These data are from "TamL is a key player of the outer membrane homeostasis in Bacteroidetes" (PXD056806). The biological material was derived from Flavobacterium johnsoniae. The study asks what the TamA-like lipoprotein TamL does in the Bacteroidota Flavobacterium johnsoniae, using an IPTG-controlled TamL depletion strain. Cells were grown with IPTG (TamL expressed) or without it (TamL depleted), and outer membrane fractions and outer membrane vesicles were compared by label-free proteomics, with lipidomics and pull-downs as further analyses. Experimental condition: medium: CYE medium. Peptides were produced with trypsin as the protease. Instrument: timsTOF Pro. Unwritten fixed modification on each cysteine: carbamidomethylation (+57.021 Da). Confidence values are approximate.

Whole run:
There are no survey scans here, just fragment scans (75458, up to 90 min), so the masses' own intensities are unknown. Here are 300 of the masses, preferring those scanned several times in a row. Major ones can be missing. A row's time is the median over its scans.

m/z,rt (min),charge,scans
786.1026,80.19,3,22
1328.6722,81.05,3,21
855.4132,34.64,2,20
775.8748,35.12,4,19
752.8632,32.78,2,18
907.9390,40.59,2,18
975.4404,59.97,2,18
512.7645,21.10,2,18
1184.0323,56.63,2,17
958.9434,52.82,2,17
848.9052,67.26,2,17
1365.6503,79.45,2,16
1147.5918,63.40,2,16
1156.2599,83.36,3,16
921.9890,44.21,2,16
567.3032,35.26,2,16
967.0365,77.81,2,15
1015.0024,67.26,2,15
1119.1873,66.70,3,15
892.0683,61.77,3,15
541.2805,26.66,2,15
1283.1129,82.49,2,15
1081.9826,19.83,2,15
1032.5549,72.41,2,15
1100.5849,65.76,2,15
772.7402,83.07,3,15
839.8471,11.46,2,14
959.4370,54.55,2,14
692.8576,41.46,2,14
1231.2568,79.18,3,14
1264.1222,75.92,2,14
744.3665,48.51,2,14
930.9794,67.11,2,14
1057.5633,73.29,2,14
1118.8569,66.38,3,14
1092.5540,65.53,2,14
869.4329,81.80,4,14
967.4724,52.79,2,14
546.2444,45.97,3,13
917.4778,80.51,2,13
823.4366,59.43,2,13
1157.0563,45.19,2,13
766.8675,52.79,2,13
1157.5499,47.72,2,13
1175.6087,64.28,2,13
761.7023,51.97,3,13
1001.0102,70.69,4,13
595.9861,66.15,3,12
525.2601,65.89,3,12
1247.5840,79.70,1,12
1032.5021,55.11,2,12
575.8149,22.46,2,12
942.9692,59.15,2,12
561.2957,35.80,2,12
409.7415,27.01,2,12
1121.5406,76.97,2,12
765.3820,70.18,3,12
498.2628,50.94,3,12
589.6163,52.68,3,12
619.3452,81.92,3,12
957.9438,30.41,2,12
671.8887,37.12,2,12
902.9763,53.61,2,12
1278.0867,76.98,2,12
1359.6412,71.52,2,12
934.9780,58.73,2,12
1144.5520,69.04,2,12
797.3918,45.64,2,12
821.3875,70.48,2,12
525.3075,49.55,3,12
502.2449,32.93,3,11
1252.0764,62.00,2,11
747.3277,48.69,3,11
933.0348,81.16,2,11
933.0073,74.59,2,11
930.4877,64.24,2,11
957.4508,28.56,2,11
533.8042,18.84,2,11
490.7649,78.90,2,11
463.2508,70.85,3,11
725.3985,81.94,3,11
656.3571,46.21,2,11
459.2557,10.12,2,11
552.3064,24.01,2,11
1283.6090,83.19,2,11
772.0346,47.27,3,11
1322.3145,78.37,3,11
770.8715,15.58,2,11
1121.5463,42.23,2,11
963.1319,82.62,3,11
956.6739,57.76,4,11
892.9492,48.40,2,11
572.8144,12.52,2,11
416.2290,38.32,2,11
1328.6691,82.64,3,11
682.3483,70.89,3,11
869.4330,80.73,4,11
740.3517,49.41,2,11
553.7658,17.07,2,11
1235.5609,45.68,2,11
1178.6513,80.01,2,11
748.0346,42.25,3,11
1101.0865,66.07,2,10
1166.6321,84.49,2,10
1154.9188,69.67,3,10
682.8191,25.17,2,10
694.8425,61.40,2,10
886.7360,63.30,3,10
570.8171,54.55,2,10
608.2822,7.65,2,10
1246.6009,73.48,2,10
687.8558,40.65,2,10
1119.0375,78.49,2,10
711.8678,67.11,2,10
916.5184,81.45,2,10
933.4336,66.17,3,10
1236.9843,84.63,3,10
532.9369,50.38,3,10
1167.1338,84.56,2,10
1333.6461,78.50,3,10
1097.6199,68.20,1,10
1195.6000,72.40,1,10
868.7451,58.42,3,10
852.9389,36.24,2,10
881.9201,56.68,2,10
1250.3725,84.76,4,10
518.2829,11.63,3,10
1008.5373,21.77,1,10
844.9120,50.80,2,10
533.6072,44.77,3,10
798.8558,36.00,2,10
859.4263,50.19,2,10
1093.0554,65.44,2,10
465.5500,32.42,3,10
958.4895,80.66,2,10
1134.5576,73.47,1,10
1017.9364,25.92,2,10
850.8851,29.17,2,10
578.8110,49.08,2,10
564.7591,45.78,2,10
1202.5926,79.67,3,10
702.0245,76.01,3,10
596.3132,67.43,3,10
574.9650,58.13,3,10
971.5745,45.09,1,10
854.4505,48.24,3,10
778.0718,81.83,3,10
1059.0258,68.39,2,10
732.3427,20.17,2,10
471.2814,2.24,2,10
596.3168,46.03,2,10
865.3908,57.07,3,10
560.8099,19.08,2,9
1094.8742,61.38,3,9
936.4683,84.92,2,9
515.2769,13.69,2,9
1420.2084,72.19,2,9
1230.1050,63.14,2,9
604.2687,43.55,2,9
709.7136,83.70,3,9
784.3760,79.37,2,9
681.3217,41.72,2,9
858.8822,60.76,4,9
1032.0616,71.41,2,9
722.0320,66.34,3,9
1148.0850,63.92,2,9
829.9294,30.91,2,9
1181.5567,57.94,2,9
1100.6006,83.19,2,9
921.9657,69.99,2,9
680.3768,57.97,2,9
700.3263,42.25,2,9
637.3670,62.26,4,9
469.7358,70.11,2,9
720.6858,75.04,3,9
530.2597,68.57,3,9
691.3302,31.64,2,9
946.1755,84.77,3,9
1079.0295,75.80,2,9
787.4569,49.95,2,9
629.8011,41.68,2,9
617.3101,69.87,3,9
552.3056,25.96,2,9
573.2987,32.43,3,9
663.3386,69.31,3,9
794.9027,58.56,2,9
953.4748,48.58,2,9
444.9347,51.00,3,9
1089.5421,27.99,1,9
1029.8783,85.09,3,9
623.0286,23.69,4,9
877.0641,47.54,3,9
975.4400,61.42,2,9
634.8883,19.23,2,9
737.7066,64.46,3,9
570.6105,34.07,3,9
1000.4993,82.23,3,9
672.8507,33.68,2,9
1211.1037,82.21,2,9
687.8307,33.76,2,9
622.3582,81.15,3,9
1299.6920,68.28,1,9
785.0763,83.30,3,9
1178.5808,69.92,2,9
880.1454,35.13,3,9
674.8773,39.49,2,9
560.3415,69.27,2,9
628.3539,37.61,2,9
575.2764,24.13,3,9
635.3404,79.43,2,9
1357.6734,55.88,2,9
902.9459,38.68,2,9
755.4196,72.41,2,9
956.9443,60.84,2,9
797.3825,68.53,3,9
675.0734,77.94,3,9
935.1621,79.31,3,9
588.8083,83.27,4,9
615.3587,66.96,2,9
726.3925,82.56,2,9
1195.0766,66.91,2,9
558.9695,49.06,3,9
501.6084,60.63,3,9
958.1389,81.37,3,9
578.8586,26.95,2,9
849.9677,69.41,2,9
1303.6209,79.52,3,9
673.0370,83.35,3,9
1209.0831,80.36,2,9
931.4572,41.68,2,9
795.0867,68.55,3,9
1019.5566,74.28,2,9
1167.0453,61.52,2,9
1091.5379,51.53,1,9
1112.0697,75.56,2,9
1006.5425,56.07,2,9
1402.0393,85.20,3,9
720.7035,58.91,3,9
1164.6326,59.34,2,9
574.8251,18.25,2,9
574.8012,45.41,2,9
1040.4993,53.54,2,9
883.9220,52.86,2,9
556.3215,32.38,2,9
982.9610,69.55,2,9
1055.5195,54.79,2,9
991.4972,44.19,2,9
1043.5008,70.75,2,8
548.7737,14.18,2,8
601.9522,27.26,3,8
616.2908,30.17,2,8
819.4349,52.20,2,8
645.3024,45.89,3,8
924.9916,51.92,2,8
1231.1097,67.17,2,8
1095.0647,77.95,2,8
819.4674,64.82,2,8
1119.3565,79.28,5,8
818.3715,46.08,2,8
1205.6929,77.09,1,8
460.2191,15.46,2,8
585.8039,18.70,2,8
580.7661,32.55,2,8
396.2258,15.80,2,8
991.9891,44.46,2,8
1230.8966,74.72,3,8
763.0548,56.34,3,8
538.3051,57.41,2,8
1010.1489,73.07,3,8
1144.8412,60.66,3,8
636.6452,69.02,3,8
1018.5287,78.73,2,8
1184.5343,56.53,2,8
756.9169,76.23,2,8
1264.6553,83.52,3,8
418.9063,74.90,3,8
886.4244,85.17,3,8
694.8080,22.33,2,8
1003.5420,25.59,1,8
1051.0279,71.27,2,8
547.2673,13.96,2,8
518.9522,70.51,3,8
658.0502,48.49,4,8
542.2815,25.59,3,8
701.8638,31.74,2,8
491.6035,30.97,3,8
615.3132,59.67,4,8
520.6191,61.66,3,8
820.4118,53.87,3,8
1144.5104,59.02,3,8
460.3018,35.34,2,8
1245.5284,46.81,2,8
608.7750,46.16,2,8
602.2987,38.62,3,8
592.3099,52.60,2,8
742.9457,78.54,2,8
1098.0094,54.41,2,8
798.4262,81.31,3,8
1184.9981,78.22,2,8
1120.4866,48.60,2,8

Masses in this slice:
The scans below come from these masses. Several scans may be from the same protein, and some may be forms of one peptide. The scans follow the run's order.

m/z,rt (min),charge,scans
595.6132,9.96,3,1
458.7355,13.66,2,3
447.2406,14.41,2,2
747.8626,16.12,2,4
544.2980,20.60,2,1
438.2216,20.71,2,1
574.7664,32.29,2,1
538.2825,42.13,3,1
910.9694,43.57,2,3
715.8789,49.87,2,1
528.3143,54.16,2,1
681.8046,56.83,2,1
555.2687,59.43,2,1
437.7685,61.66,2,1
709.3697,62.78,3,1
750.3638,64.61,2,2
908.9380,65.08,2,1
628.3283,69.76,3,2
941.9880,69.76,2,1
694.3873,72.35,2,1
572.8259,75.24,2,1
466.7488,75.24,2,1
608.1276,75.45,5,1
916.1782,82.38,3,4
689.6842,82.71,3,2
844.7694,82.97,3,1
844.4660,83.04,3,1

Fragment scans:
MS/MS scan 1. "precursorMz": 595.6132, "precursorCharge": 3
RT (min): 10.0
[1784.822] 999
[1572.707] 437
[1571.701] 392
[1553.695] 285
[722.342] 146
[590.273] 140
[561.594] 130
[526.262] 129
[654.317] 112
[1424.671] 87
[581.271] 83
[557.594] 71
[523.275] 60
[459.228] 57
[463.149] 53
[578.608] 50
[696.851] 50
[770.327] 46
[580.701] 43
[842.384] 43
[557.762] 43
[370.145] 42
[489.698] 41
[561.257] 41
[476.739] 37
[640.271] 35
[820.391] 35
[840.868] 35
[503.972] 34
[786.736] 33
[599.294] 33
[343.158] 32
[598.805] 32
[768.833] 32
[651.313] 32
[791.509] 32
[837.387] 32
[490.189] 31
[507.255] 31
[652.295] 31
Assignment: NVEMDKDNGKQYSTR (0.90)
What each peak is: b3 343.158 | internal-KQYS 507.255 | y4 526.262 | y14+++ 557.594 | y10++ 598.805 | y5 654.317 | y12-H2O 1424.671 | y13-H2O 1553.695 | y13 1571.701 | y13 iso1 1572.707 | prec 1784.822

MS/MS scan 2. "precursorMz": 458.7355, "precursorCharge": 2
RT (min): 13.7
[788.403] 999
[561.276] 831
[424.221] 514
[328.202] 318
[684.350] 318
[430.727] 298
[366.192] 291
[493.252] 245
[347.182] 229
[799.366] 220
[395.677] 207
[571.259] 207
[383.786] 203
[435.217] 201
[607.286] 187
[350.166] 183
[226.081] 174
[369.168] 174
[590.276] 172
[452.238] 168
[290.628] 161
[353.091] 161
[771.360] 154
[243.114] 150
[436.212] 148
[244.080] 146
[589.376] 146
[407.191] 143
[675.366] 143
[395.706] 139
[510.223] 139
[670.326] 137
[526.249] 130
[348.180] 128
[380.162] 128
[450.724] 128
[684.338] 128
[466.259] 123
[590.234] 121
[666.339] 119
Assignment: no reliable match

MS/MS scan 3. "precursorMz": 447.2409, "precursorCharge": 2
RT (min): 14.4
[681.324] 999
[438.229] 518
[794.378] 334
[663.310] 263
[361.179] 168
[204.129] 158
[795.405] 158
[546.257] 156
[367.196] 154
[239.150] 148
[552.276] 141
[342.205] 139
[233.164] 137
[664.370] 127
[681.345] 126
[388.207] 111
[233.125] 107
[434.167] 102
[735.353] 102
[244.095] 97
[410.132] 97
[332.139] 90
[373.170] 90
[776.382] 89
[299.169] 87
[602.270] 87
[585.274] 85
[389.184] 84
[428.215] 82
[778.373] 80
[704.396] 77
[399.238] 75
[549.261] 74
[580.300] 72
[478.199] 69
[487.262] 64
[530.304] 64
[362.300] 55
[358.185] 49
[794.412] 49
Assignment: VLENAYGK (0.99)
What each peak is: internal-EN 244.095 | b3 342.205 | y3 367.196 | internal-LENA 428.215 | y4 438.229 | y5 552.276 | y6-H2O 663.310 | y6 681.324 | y7-H2O 776.382 | y7 794.412

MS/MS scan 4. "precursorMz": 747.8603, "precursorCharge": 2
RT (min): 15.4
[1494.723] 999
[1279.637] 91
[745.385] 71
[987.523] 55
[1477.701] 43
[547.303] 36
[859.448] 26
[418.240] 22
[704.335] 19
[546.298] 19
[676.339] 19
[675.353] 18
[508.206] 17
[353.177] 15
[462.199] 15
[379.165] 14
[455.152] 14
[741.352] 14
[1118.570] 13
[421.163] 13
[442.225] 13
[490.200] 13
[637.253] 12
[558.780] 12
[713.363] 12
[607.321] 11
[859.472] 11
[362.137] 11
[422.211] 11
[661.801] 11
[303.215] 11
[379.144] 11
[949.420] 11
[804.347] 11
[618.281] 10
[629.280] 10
Assignment: SQYEQLAEQN[+0.9840]RK (0.95)
What each peak is: y2 303.215 | b3-NH3 362.137 | b3 379.165 | y3 418.240 | b4-H2O 490.200 | b4 508.206 | y4 546.298 | y9++ 558.780 | y5 675.353 | y11++ 704.335 | y7 859.472 | b8 949.420 | y8 987.523 | y10 1279.637 | prec 1494.723

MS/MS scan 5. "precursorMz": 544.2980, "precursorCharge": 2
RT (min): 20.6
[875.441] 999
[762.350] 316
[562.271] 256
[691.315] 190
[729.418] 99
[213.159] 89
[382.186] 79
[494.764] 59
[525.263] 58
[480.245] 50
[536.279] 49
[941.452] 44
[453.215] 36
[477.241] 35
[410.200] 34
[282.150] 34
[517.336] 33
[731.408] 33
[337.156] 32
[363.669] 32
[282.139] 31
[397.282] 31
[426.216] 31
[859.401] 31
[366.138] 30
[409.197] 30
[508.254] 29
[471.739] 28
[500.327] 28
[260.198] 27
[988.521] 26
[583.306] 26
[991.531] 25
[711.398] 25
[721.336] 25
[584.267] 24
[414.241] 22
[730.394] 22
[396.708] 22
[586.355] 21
Assignment: VIIAEHYSR (0.99)
What each peak is: b2 213.159 | y5-H2O++ 337.156 | b4 397.282 | y8++ 494.764 | y4 562.271 | y5 691.315 | y6 762.350 | y7 875.441 | y8 988.521

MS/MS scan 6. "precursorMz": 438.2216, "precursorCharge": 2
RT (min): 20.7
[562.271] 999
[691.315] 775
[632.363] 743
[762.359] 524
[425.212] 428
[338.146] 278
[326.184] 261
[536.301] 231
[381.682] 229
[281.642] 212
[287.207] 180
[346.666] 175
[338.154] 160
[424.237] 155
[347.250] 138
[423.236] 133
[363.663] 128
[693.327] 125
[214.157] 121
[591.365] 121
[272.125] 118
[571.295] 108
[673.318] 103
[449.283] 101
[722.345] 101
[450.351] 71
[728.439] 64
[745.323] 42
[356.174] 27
Relative to scan 5, the neutral mass is about 212.15 Da lighter. Recurring here: scan 5's y4, y5 and y6.
Assignment: IAEHYSR (0.98)
What each peak is: y4++ 281.642 | internal-AEH 338.146 | y6++ 381.682 | y3 425.212 | y4 562.271 | y5-H2O 673.318 | y5 691.315 | y6-NH3 745.323 | y6 762.359

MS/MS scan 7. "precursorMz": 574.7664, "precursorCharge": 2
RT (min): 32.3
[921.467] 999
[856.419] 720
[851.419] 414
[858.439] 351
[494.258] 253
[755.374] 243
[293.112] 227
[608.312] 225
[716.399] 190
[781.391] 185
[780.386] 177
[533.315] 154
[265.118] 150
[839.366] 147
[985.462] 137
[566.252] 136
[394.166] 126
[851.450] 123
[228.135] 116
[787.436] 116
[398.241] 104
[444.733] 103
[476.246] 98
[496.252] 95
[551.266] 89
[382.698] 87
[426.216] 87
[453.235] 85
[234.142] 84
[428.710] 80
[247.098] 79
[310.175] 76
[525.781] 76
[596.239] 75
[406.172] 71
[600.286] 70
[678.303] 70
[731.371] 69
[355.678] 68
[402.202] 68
Assignment: YETFNPSYK (0.99)
What each peak is: a2 265.118 | b2 293.112 | y2 310.175 | b3 394.166 | y7++ 428.710 | y4-H2O 476.246 | y4 494.258 | prec-NH3++ 566.252 | y5 608.312 | y6 755.374 | b7 839.366 | y7 856.419 | y8 985.462

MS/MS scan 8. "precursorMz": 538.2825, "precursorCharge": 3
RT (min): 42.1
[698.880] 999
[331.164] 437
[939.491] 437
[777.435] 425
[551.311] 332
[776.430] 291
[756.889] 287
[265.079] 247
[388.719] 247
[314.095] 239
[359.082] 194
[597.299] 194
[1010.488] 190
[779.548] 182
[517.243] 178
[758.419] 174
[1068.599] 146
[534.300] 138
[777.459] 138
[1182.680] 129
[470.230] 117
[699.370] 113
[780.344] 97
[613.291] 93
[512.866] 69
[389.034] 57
Assignment: TDSEIKYPQYQLK (0.99)
What each peak is: y6++ 388.719 | internal-PQYQ 517.243 | y8++ 534.300 | y4 551.311 | b10++ 613.291 | y11++ 698.880 | y6 776.430 | y7 939.491

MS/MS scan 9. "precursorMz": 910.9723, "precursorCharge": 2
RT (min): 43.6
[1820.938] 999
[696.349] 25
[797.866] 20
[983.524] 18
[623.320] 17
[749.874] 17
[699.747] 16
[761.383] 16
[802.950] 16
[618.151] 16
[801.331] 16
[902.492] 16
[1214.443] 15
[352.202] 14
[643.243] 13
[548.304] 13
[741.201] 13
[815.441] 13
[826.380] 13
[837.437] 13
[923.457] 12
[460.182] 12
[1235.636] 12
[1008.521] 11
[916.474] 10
Assignment: TRTDILDSVGNTTAATGK (0.60)
What each peak is: y6 548.304 | b15-H2O++ 749.874 | b7 815.441 | b9-H2O 983.524 | prec 1820.938

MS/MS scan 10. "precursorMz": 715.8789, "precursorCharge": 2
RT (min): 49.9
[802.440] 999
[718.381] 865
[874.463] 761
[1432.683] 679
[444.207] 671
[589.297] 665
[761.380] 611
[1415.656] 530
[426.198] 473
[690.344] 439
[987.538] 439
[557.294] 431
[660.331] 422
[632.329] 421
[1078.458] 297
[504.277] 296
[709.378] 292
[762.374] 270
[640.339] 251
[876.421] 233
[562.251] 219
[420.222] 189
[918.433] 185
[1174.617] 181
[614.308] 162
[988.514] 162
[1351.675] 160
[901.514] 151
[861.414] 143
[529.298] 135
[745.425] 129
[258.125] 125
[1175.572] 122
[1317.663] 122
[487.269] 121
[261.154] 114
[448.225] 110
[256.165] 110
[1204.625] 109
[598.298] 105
Assignment: INDTLLTAPTSER (0.99)
What each peak is: b4-H2O 426.198 | b4 444.207 | a5 529.298 | b5 557.294 | y5 589.297 | y6 660.331 | y7 761.380 | y8 874.463 | y9 987.538 | y12 1317.663

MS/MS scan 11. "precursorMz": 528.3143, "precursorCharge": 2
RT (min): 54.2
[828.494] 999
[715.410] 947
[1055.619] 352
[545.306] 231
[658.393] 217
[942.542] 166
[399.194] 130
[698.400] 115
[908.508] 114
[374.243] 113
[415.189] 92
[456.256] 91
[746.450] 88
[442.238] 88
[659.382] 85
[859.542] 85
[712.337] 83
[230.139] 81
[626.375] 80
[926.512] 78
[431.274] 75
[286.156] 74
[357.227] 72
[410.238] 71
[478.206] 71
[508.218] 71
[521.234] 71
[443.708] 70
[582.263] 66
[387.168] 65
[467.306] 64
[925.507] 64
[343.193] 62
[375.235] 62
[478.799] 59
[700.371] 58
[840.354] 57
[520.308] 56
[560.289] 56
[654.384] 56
Assignment: INLGLNGGIGK (0.99)
What each peak is: y4 374.243 | y6 545.306 | y7 658.393 | y8 715.410 | y9 828.494 | y10-NH3 925.507 | y10 942.542 | prec 1055.619

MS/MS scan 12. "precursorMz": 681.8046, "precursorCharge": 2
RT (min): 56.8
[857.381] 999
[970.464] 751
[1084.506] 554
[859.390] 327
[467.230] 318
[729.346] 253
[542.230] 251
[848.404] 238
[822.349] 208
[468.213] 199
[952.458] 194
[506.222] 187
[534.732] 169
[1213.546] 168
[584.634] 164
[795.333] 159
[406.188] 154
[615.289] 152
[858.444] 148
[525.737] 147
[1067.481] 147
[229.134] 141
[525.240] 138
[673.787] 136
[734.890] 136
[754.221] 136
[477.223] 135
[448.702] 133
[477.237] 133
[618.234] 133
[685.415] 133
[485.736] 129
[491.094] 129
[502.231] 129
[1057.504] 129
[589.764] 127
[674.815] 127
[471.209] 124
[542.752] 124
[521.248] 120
Assignment: SLHEFNELNEM (0.99)
What each peak is: b4 467.230 | b8-NH3++ 477.223 | b8++ 485.736 | y4 506.222 | b9++ 542.752 | b7 857.381 | b8-H2O 952.458 | b8 970.464 | b9-NH3 1067.481 | b9 1084.506 | b10 1213.546

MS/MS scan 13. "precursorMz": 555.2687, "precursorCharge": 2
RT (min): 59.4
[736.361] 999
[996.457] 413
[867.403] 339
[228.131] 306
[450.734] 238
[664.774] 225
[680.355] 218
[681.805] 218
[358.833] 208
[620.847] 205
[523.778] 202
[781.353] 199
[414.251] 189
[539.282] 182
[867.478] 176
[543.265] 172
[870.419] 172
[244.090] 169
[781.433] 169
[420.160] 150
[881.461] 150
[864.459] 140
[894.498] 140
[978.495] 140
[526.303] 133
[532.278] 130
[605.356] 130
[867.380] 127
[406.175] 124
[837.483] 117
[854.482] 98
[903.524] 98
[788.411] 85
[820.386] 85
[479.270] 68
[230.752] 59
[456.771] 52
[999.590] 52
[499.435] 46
Assignment: IEMGFEIDR (0.99)
What each peak is: y4 532.278 | y6 736.361 | b7 820.386 | y7 867.403 | y8 996.457

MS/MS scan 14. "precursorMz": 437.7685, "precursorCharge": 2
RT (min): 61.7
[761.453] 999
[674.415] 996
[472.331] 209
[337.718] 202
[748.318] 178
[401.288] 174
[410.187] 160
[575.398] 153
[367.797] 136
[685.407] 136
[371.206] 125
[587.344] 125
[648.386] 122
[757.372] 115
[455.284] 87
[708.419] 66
Assignment: ISTTALIR (0.90)
What each peak is: y6++ 337.718 | y3 401.288 | y4 472.331 | b6 587.344 | y6 674.415 | y7 761.453

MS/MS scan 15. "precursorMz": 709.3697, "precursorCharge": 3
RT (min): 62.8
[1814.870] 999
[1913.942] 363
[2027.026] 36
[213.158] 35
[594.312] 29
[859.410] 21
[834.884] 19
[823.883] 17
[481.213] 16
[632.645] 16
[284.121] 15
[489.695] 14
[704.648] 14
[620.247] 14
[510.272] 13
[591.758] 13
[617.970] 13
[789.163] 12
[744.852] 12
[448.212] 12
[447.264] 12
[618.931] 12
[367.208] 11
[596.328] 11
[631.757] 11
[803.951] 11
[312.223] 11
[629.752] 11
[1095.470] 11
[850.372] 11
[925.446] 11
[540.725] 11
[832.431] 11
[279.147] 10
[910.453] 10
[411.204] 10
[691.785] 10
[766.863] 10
Assignment: VLVPANYDREDFIFGKDK (0.90)
What each peak is: b2 213.158 | b3 312.223 | y4 447.264 | y12++ 766.863 | y13++ 823.883 | y14++ 859.410 | y15 1814.870 | y16 1913.942 | y17 2027.026

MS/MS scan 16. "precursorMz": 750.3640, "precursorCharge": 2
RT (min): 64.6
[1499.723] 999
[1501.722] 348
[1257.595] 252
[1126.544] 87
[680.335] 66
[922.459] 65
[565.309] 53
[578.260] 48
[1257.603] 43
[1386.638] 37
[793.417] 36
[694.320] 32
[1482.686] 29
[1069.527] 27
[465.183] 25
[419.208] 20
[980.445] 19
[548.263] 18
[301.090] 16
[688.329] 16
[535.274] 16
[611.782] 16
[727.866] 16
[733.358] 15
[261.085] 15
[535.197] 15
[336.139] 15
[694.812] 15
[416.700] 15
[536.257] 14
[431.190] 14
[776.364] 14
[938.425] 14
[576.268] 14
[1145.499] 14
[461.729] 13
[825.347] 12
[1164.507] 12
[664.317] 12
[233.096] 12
Against scan 13, the neutral mass is about 390.19 Da heavier. Shifted by that mass: that scan's y4 to 922.459 (y7 here), y6 to 1126.544 (y9 here), y7 to 1257.595 (y10 here), y8 to 1386.638 (y11 here).
Assignment: IEMGFEIDRFDK (0.99)
What each peak is: internal-MGF 336.139 | b4 431.190 | y7++ 461.729 | y8++ 535.274 | y4 565.309 | b5 578.260 | y5 680.335 | y6 793.417 | y7 922.459 | y8 1069.527 | y9 1126.544 | y10 1257.595 | y11 1386.638 | prec 1499.723

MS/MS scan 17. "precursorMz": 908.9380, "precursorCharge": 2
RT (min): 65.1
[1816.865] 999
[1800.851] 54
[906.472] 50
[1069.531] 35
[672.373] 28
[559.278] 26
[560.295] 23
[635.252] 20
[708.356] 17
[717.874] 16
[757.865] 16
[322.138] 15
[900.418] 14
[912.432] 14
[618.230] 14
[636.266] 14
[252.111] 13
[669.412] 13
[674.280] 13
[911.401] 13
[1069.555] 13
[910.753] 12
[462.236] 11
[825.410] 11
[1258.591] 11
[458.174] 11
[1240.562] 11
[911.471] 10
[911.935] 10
Assignment: [-17.0265]-QGTNHNLYFSLPAESR (0.90)
What each peak is: y4 462.236 | y5 559.278 | b6-NH3 618.230 | b6 635.252 | y6 672.373 | y12-H2O++ 708.356 | prec-NH3++ 900.418 | y8 906.472 | b8 911.401 | y9 1069.531 | b11-H2O 1240.562 | b11 1258.591 | prec 1816.865

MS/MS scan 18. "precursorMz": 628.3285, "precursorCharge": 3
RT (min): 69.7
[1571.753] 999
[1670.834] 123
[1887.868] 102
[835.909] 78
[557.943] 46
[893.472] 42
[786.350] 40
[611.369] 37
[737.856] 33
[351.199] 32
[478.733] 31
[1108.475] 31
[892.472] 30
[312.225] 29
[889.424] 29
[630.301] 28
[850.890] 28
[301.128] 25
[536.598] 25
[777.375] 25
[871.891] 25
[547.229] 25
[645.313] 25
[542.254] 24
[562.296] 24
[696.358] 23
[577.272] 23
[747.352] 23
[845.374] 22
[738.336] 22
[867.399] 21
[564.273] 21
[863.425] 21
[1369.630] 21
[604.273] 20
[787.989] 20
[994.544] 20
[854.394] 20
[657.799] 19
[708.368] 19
Compared with scan 15, the neutral mass is about 243.12 Da lighter. The peaks in common include that scan's b3. Shifted by that mass, divided by the ion's charge: scan 15's y12++ to 645.313 (y10++ here), y14++ to 737.856 (y12++ here), y15 to 1571.753 (y13 here), y16 to 1670.834 (y14 here).
Assignment: VLVPANYDREDFIFGK (0.90)
What each peak is: b3 312.225 | y3 351.199 | y10++ 645.313 | y6-H2O 708.368 | y12++ 737.856 | y13-H2O++ 777.375 | y14++ 835.909 | y13 1571.753 | y14 1670.834

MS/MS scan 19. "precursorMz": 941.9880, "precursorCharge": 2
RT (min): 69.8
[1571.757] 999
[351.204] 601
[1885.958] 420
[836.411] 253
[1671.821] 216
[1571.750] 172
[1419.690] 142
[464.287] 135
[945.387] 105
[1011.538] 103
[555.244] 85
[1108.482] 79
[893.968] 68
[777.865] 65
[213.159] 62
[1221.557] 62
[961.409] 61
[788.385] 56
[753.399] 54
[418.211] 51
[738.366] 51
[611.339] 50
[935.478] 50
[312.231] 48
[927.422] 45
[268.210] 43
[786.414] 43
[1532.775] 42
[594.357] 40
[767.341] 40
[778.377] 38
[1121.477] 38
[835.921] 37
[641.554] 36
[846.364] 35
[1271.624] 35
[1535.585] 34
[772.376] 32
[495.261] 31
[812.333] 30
The same neutral mass as scan 18, in a different charge state and at about the same time. Shared peaks include scan 18's b3, y3, y13 and y14++.
Assignment: VLVPANYDREDFIFGK (0.90)
What each peak is: b2 213.159 | b3 312.231 | y3 351.204 | y4 464.287 | b6 594.357 | y13-NH3++ 777.865 | y14++ 835.921 | y8 1011.538 | y10-H2O 1271.624 | b12 1419.690 | b13 1532.775 | y13 1571.750

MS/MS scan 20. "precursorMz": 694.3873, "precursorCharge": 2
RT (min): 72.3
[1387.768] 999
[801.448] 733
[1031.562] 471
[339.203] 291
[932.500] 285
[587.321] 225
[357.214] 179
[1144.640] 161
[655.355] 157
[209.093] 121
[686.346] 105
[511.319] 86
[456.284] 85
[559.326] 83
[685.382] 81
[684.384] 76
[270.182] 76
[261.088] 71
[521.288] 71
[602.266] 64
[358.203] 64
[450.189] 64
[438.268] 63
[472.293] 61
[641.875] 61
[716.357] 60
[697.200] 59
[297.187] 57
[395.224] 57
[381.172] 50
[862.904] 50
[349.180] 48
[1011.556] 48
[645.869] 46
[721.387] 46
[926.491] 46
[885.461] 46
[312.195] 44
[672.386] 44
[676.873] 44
Assignment: DKLVMPLEMAIK (0.99)
What each peak is: internal-EM 261.088 | b3-H2O 339.203 | b3 357.214 | b4-H2O 438.268 | b4 456.284 | internal-KLVM 472.293 | a5 559.326 | b5 587.321 | b6 684.384 | prec-H2O++ 685.382 | y7 801.448 | b8 926.491 | y8 932.500 | y9 1031.562 | y10 1144.640 | prec 1387.768

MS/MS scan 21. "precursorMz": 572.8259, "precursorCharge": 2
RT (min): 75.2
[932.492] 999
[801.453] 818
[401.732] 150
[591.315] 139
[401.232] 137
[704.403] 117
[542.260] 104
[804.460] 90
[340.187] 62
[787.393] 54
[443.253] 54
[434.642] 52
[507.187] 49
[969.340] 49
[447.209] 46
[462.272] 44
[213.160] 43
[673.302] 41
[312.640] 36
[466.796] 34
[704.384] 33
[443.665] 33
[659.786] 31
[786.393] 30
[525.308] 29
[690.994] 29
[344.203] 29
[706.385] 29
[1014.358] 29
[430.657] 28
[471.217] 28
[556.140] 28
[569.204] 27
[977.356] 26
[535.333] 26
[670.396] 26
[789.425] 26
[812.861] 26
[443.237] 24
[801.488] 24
Compared with scan 20, this peptide measures about 243.12 Da lighter. Shared peaks include that scan's y7 and y8. Moved by the same mass: scan 20's b4 to 213.160 (b2 here), b5 to 344.203 (b3 here).
Assignment: LVMPLEMAIK (0.99)
What each peak is: b2 213.160 | internal-PLE 340.187 | b3 344.203 | y7++ 401.232 | y4 462.272 | y5 591.315 | y6 704.403 | y7 801.453 | y8 932.492

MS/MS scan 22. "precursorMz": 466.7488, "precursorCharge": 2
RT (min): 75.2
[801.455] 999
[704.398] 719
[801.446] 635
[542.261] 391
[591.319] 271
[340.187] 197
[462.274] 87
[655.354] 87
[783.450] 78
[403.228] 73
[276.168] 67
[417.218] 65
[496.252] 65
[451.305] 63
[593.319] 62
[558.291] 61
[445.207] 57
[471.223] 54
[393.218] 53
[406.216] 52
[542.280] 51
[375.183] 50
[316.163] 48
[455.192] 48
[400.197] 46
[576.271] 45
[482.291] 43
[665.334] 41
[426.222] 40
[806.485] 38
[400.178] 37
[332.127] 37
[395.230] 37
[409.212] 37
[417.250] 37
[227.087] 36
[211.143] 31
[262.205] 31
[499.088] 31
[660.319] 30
Compared with scan 21, this peptide measures about 212.15 Da lighter. The peaks in common include that scan's y4, y5, y6 and y7.
Assignment: MPLEMAIK (0.95)
What each peak is: internal-PL 211.143 | internal-EMA 332.127 | internal-PLE 340.187 | y4 462.274 | b4 471.223 | internal-PLEMA 542.261 | y5 591.319 | y6 704.398 | y7-H2O 783.450 | y7 801.455

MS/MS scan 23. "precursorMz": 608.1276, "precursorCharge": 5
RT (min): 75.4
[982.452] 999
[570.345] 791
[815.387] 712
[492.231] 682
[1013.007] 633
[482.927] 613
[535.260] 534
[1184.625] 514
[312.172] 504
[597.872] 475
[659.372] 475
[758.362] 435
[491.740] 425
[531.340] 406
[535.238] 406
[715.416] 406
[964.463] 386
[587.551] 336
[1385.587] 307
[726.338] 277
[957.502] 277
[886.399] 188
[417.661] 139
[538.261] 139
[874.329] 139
Assignment: TLPYIALVTKPGVTMADLGIPDDNEHKK (0.60)
What each peak is: y8++ 491.740 | b6 659.372 | y8-H2O 964.463 | y8 982.452

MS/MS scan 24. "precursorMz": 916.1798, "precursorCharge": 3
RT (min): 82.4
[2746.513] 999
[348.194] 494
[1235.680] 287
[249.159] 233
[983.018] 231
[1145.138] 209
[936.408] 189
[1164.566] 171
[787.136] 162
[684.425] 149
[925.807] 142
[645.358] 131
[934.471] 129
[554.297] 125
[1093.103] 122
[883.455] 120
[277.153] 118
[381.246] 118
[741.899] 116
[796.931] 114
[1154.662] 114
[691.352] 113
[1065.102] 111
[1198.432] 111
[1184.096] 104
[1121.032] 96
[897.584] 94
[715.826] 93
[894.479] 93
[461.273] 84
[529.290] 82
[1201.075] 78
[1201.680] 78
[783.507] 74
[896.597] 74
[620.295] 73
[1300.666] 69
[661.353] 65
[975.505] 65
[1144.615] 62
Assignment: YIALTGGQFRPAFGIEELVPVDIIK (0.75); alternatively YLALTGGQFRPAFGIEELVPVDIIK (0.15)
I/L variants: identical fragment masses.
What each peak is (top candidate): a2 249.159 | b2 277.153 | b3 348.194 | b4 461.273 | internal-QFRP 529.290 | b10++ 554.297 | y6 684.425 | y7 783.507 | b15++ 796.931 | b9-NH3 934.471 | y20++ 1093.103 | y10 1154.662 | y23++ 1235.680 | prec 2746.513

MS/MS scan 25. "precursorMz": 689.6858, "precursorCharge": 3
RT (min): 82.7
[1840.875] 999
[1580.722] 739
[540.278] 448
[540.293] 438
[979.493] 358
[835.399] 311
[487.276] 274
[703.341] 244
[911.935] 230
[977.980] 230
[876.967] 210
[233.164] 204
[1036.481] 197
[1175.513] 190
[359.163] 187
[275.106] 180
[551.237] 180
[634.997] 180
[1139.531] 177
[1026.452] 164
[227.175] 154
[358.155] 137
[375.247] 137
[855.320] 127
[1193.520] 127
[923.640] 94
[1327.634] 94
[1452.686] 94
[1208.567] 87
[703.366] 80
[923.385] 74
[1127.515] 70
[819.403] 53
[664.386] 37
Assignment: ILFIEDLDEYLYHIDR (0.90)
What each peak is: b2 227.175 | y4 540.293 | y5 703.341 | y14-H2O++ 911.935 | y7 979.493 | y12 1580.722 | y14 1840.875

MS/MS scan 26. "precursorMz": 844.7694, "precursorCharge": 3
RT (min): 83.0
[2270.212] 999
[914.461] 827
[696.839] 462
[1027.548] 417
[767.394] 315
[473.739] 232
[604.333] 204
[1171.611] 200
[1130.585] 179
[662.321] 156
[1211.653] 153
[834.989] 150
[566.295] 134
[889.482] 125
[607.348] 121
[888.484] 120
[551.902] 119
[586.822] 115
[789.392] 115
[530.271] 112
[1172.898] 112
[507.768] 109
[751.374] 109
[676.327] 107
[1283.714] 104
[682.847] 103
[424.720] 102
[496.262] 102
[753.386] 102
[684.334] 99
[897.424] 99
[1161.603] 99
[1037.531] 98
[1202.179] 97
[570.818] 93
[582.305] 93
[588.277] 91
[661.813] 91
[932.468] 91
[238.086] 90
Assignment: MMPYSDKGNLIAAILFYENTLK (0.90)
What each peak is: y9++ 570.818 | y5 604.333 | b13++ 696.839 | b14++ 753.386 | y6 767.394 | y7-NH3 897.424 | y7 914.461 | y8 1027.548 | y10 1211.653 | y20 2270.212

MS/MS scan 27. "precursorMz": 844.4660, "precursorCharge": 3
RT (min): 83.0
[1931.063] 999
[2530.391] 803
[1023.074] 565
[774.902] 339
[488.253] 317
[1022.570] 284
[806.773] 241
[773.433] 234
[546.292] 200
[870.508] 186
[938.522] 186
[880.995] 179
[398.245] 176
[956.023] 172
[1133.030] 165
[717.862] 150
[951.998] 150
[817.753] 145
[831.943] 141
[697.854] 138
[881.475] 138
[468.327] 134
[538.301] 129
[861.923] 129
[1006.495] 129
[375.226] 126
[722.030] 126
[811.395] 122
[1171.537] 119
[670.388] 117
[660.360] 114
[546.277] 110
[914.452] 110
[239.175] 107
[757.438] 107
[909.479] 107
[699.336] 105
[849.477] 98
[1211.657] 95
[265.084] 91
Assignment: LTCLIGLVIAPILGEGHSPSDIAGK (0.60)
What each peak is: b4 488.253 | y16++ 774.902 | y24+++ 806.773 | b8 870.508 | y21++ 1022.570 | y21++ iso1 1023.074 | y20 1931.063

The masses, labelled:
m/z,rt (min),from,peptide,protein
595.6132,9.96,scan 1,NVEMDKDNGKQYSTR,Phosphate-selective porin O and P (A5FNS6)
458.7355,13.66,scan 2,not assigned,-
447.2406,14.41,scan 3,VLENAYGK,Phosphate-selective porin O and P (A5FNS6)
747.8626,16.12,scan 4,SQYEQLAEQN[+0.9840]RK,"KRT10 of Homo sapiens (or a close relative), a contaminant"
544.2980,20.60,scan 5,VIIAEHYSR,Branched-chain-amino-acid aminotransferase (A5FAK5)
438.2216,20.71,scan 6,IAEHYSR,Branched-chain-amino-acid aminotransferase (A5FAK5)
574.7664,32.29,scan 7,YETFNPSYK,Phosphate-selective porin O and P (A5FNS6)
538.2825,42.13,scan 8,TDSEIKYPQYQLK,Phosphate-selective porin O and P (A5FNS6)
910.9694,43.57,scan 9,TRTDILDSVGNTTAATGK (uncertain),"hppA, if the peptide is right"
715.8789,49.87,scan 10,INDTLLTAPTSER,Branched-chain-amino-acid aminotransferase (A5FAK5)
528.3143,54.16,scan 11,INLGLNGGIGK,Phosphate-selective porin O and P (A5FNS6)
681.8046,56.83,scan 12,SLHEFNELNEM,Uncharacterized protein (A0A1M5RIA7)
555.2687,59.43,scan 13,IEMGFEIDR,Phosphate-selective porin O and P (A5FNS6)
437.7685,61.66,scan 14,ISTTALIR,Uncharacterized protein (A0A1M5RIA7)
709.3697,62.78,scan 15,VLVPANYDREDFIFGKDK,nuoI
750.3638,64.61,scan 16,IEMGFEIDRFDK,Phosphate-selective porin O and P (A5FNS6)
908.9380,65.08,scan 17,[-17.0265]-QGTNHNLYFSLPAESR,Phosphate-selective porin O and P (A5FNS6)
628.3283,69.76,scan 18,VLVPANYDREDFIFGK,nuoI
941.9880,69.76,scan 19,VLVPANYDREDFIFGK,nuoI
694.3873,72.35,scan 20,DKLVMPLEMAIK,nuoI
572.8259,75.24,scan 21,LVMPLEMAIK,nuoI
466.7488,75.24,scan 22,MPLEMAIK,nuoI
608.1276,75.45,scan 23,TLPYIALVTKPGVTMADLGIPDDNEHKK (uncertain),"Uncharacterized protein (A0A1M5RIA7), if the peptide is right"
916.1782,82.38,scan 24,YIALTGGQFRPAFGIEELVPVDIIK (I or L uncertain),Phosphate-selective porin O and P (A5FNS6)
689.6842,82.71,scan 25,ILFIEDLDEYLYHIDR,Muramoyltetrapeptide carboxypeptidase (A0A1M5H888)
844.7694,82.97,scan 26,MMPYSDKGNLIAAILFYENTLK,Uncharacterized protein (A0A1M5RIA7)
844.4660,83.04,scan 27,LTCLIGLVIAPILGEGHSPSDIAGK (uncertain),"hppA, if the peptide is right"

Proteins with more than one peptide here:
- Scans 1, 3, 7, 8, 11, 13, 16, 17 and 24: 9 peptides of Phosphate-selective porin O and P (Fjoh_0105, A5FNS6). These scans cover residues 32-44, 112-119, 125-149, 198-212, 223-233, 266-281, 317-325 and 350-361 of its 382 residues.
- Scans 5, 6 and 10: 3 peptides of Branched-chain-amino-acid aminotransferase (Fjoh_4770, A5FAK5). These scans cover residues 179-187 and 243-255 of its 356 residues.
- Scans 12, 14 and 26: 3 peptides of Uncharacterized protein (SAMN05444388_108163, A0A1M5RIA7). These scans cover residues 31-38 and 118-150 of its 150 residues. Scan 23 may belong here too.
- Scans 15, 18, 19, 20, 21 and 22: 5 peptides of NADH-quinone oxidoreductase subunit I (nuoI, A0A1M5H5T6). These scans cover residues 146-173 of its 181 residues.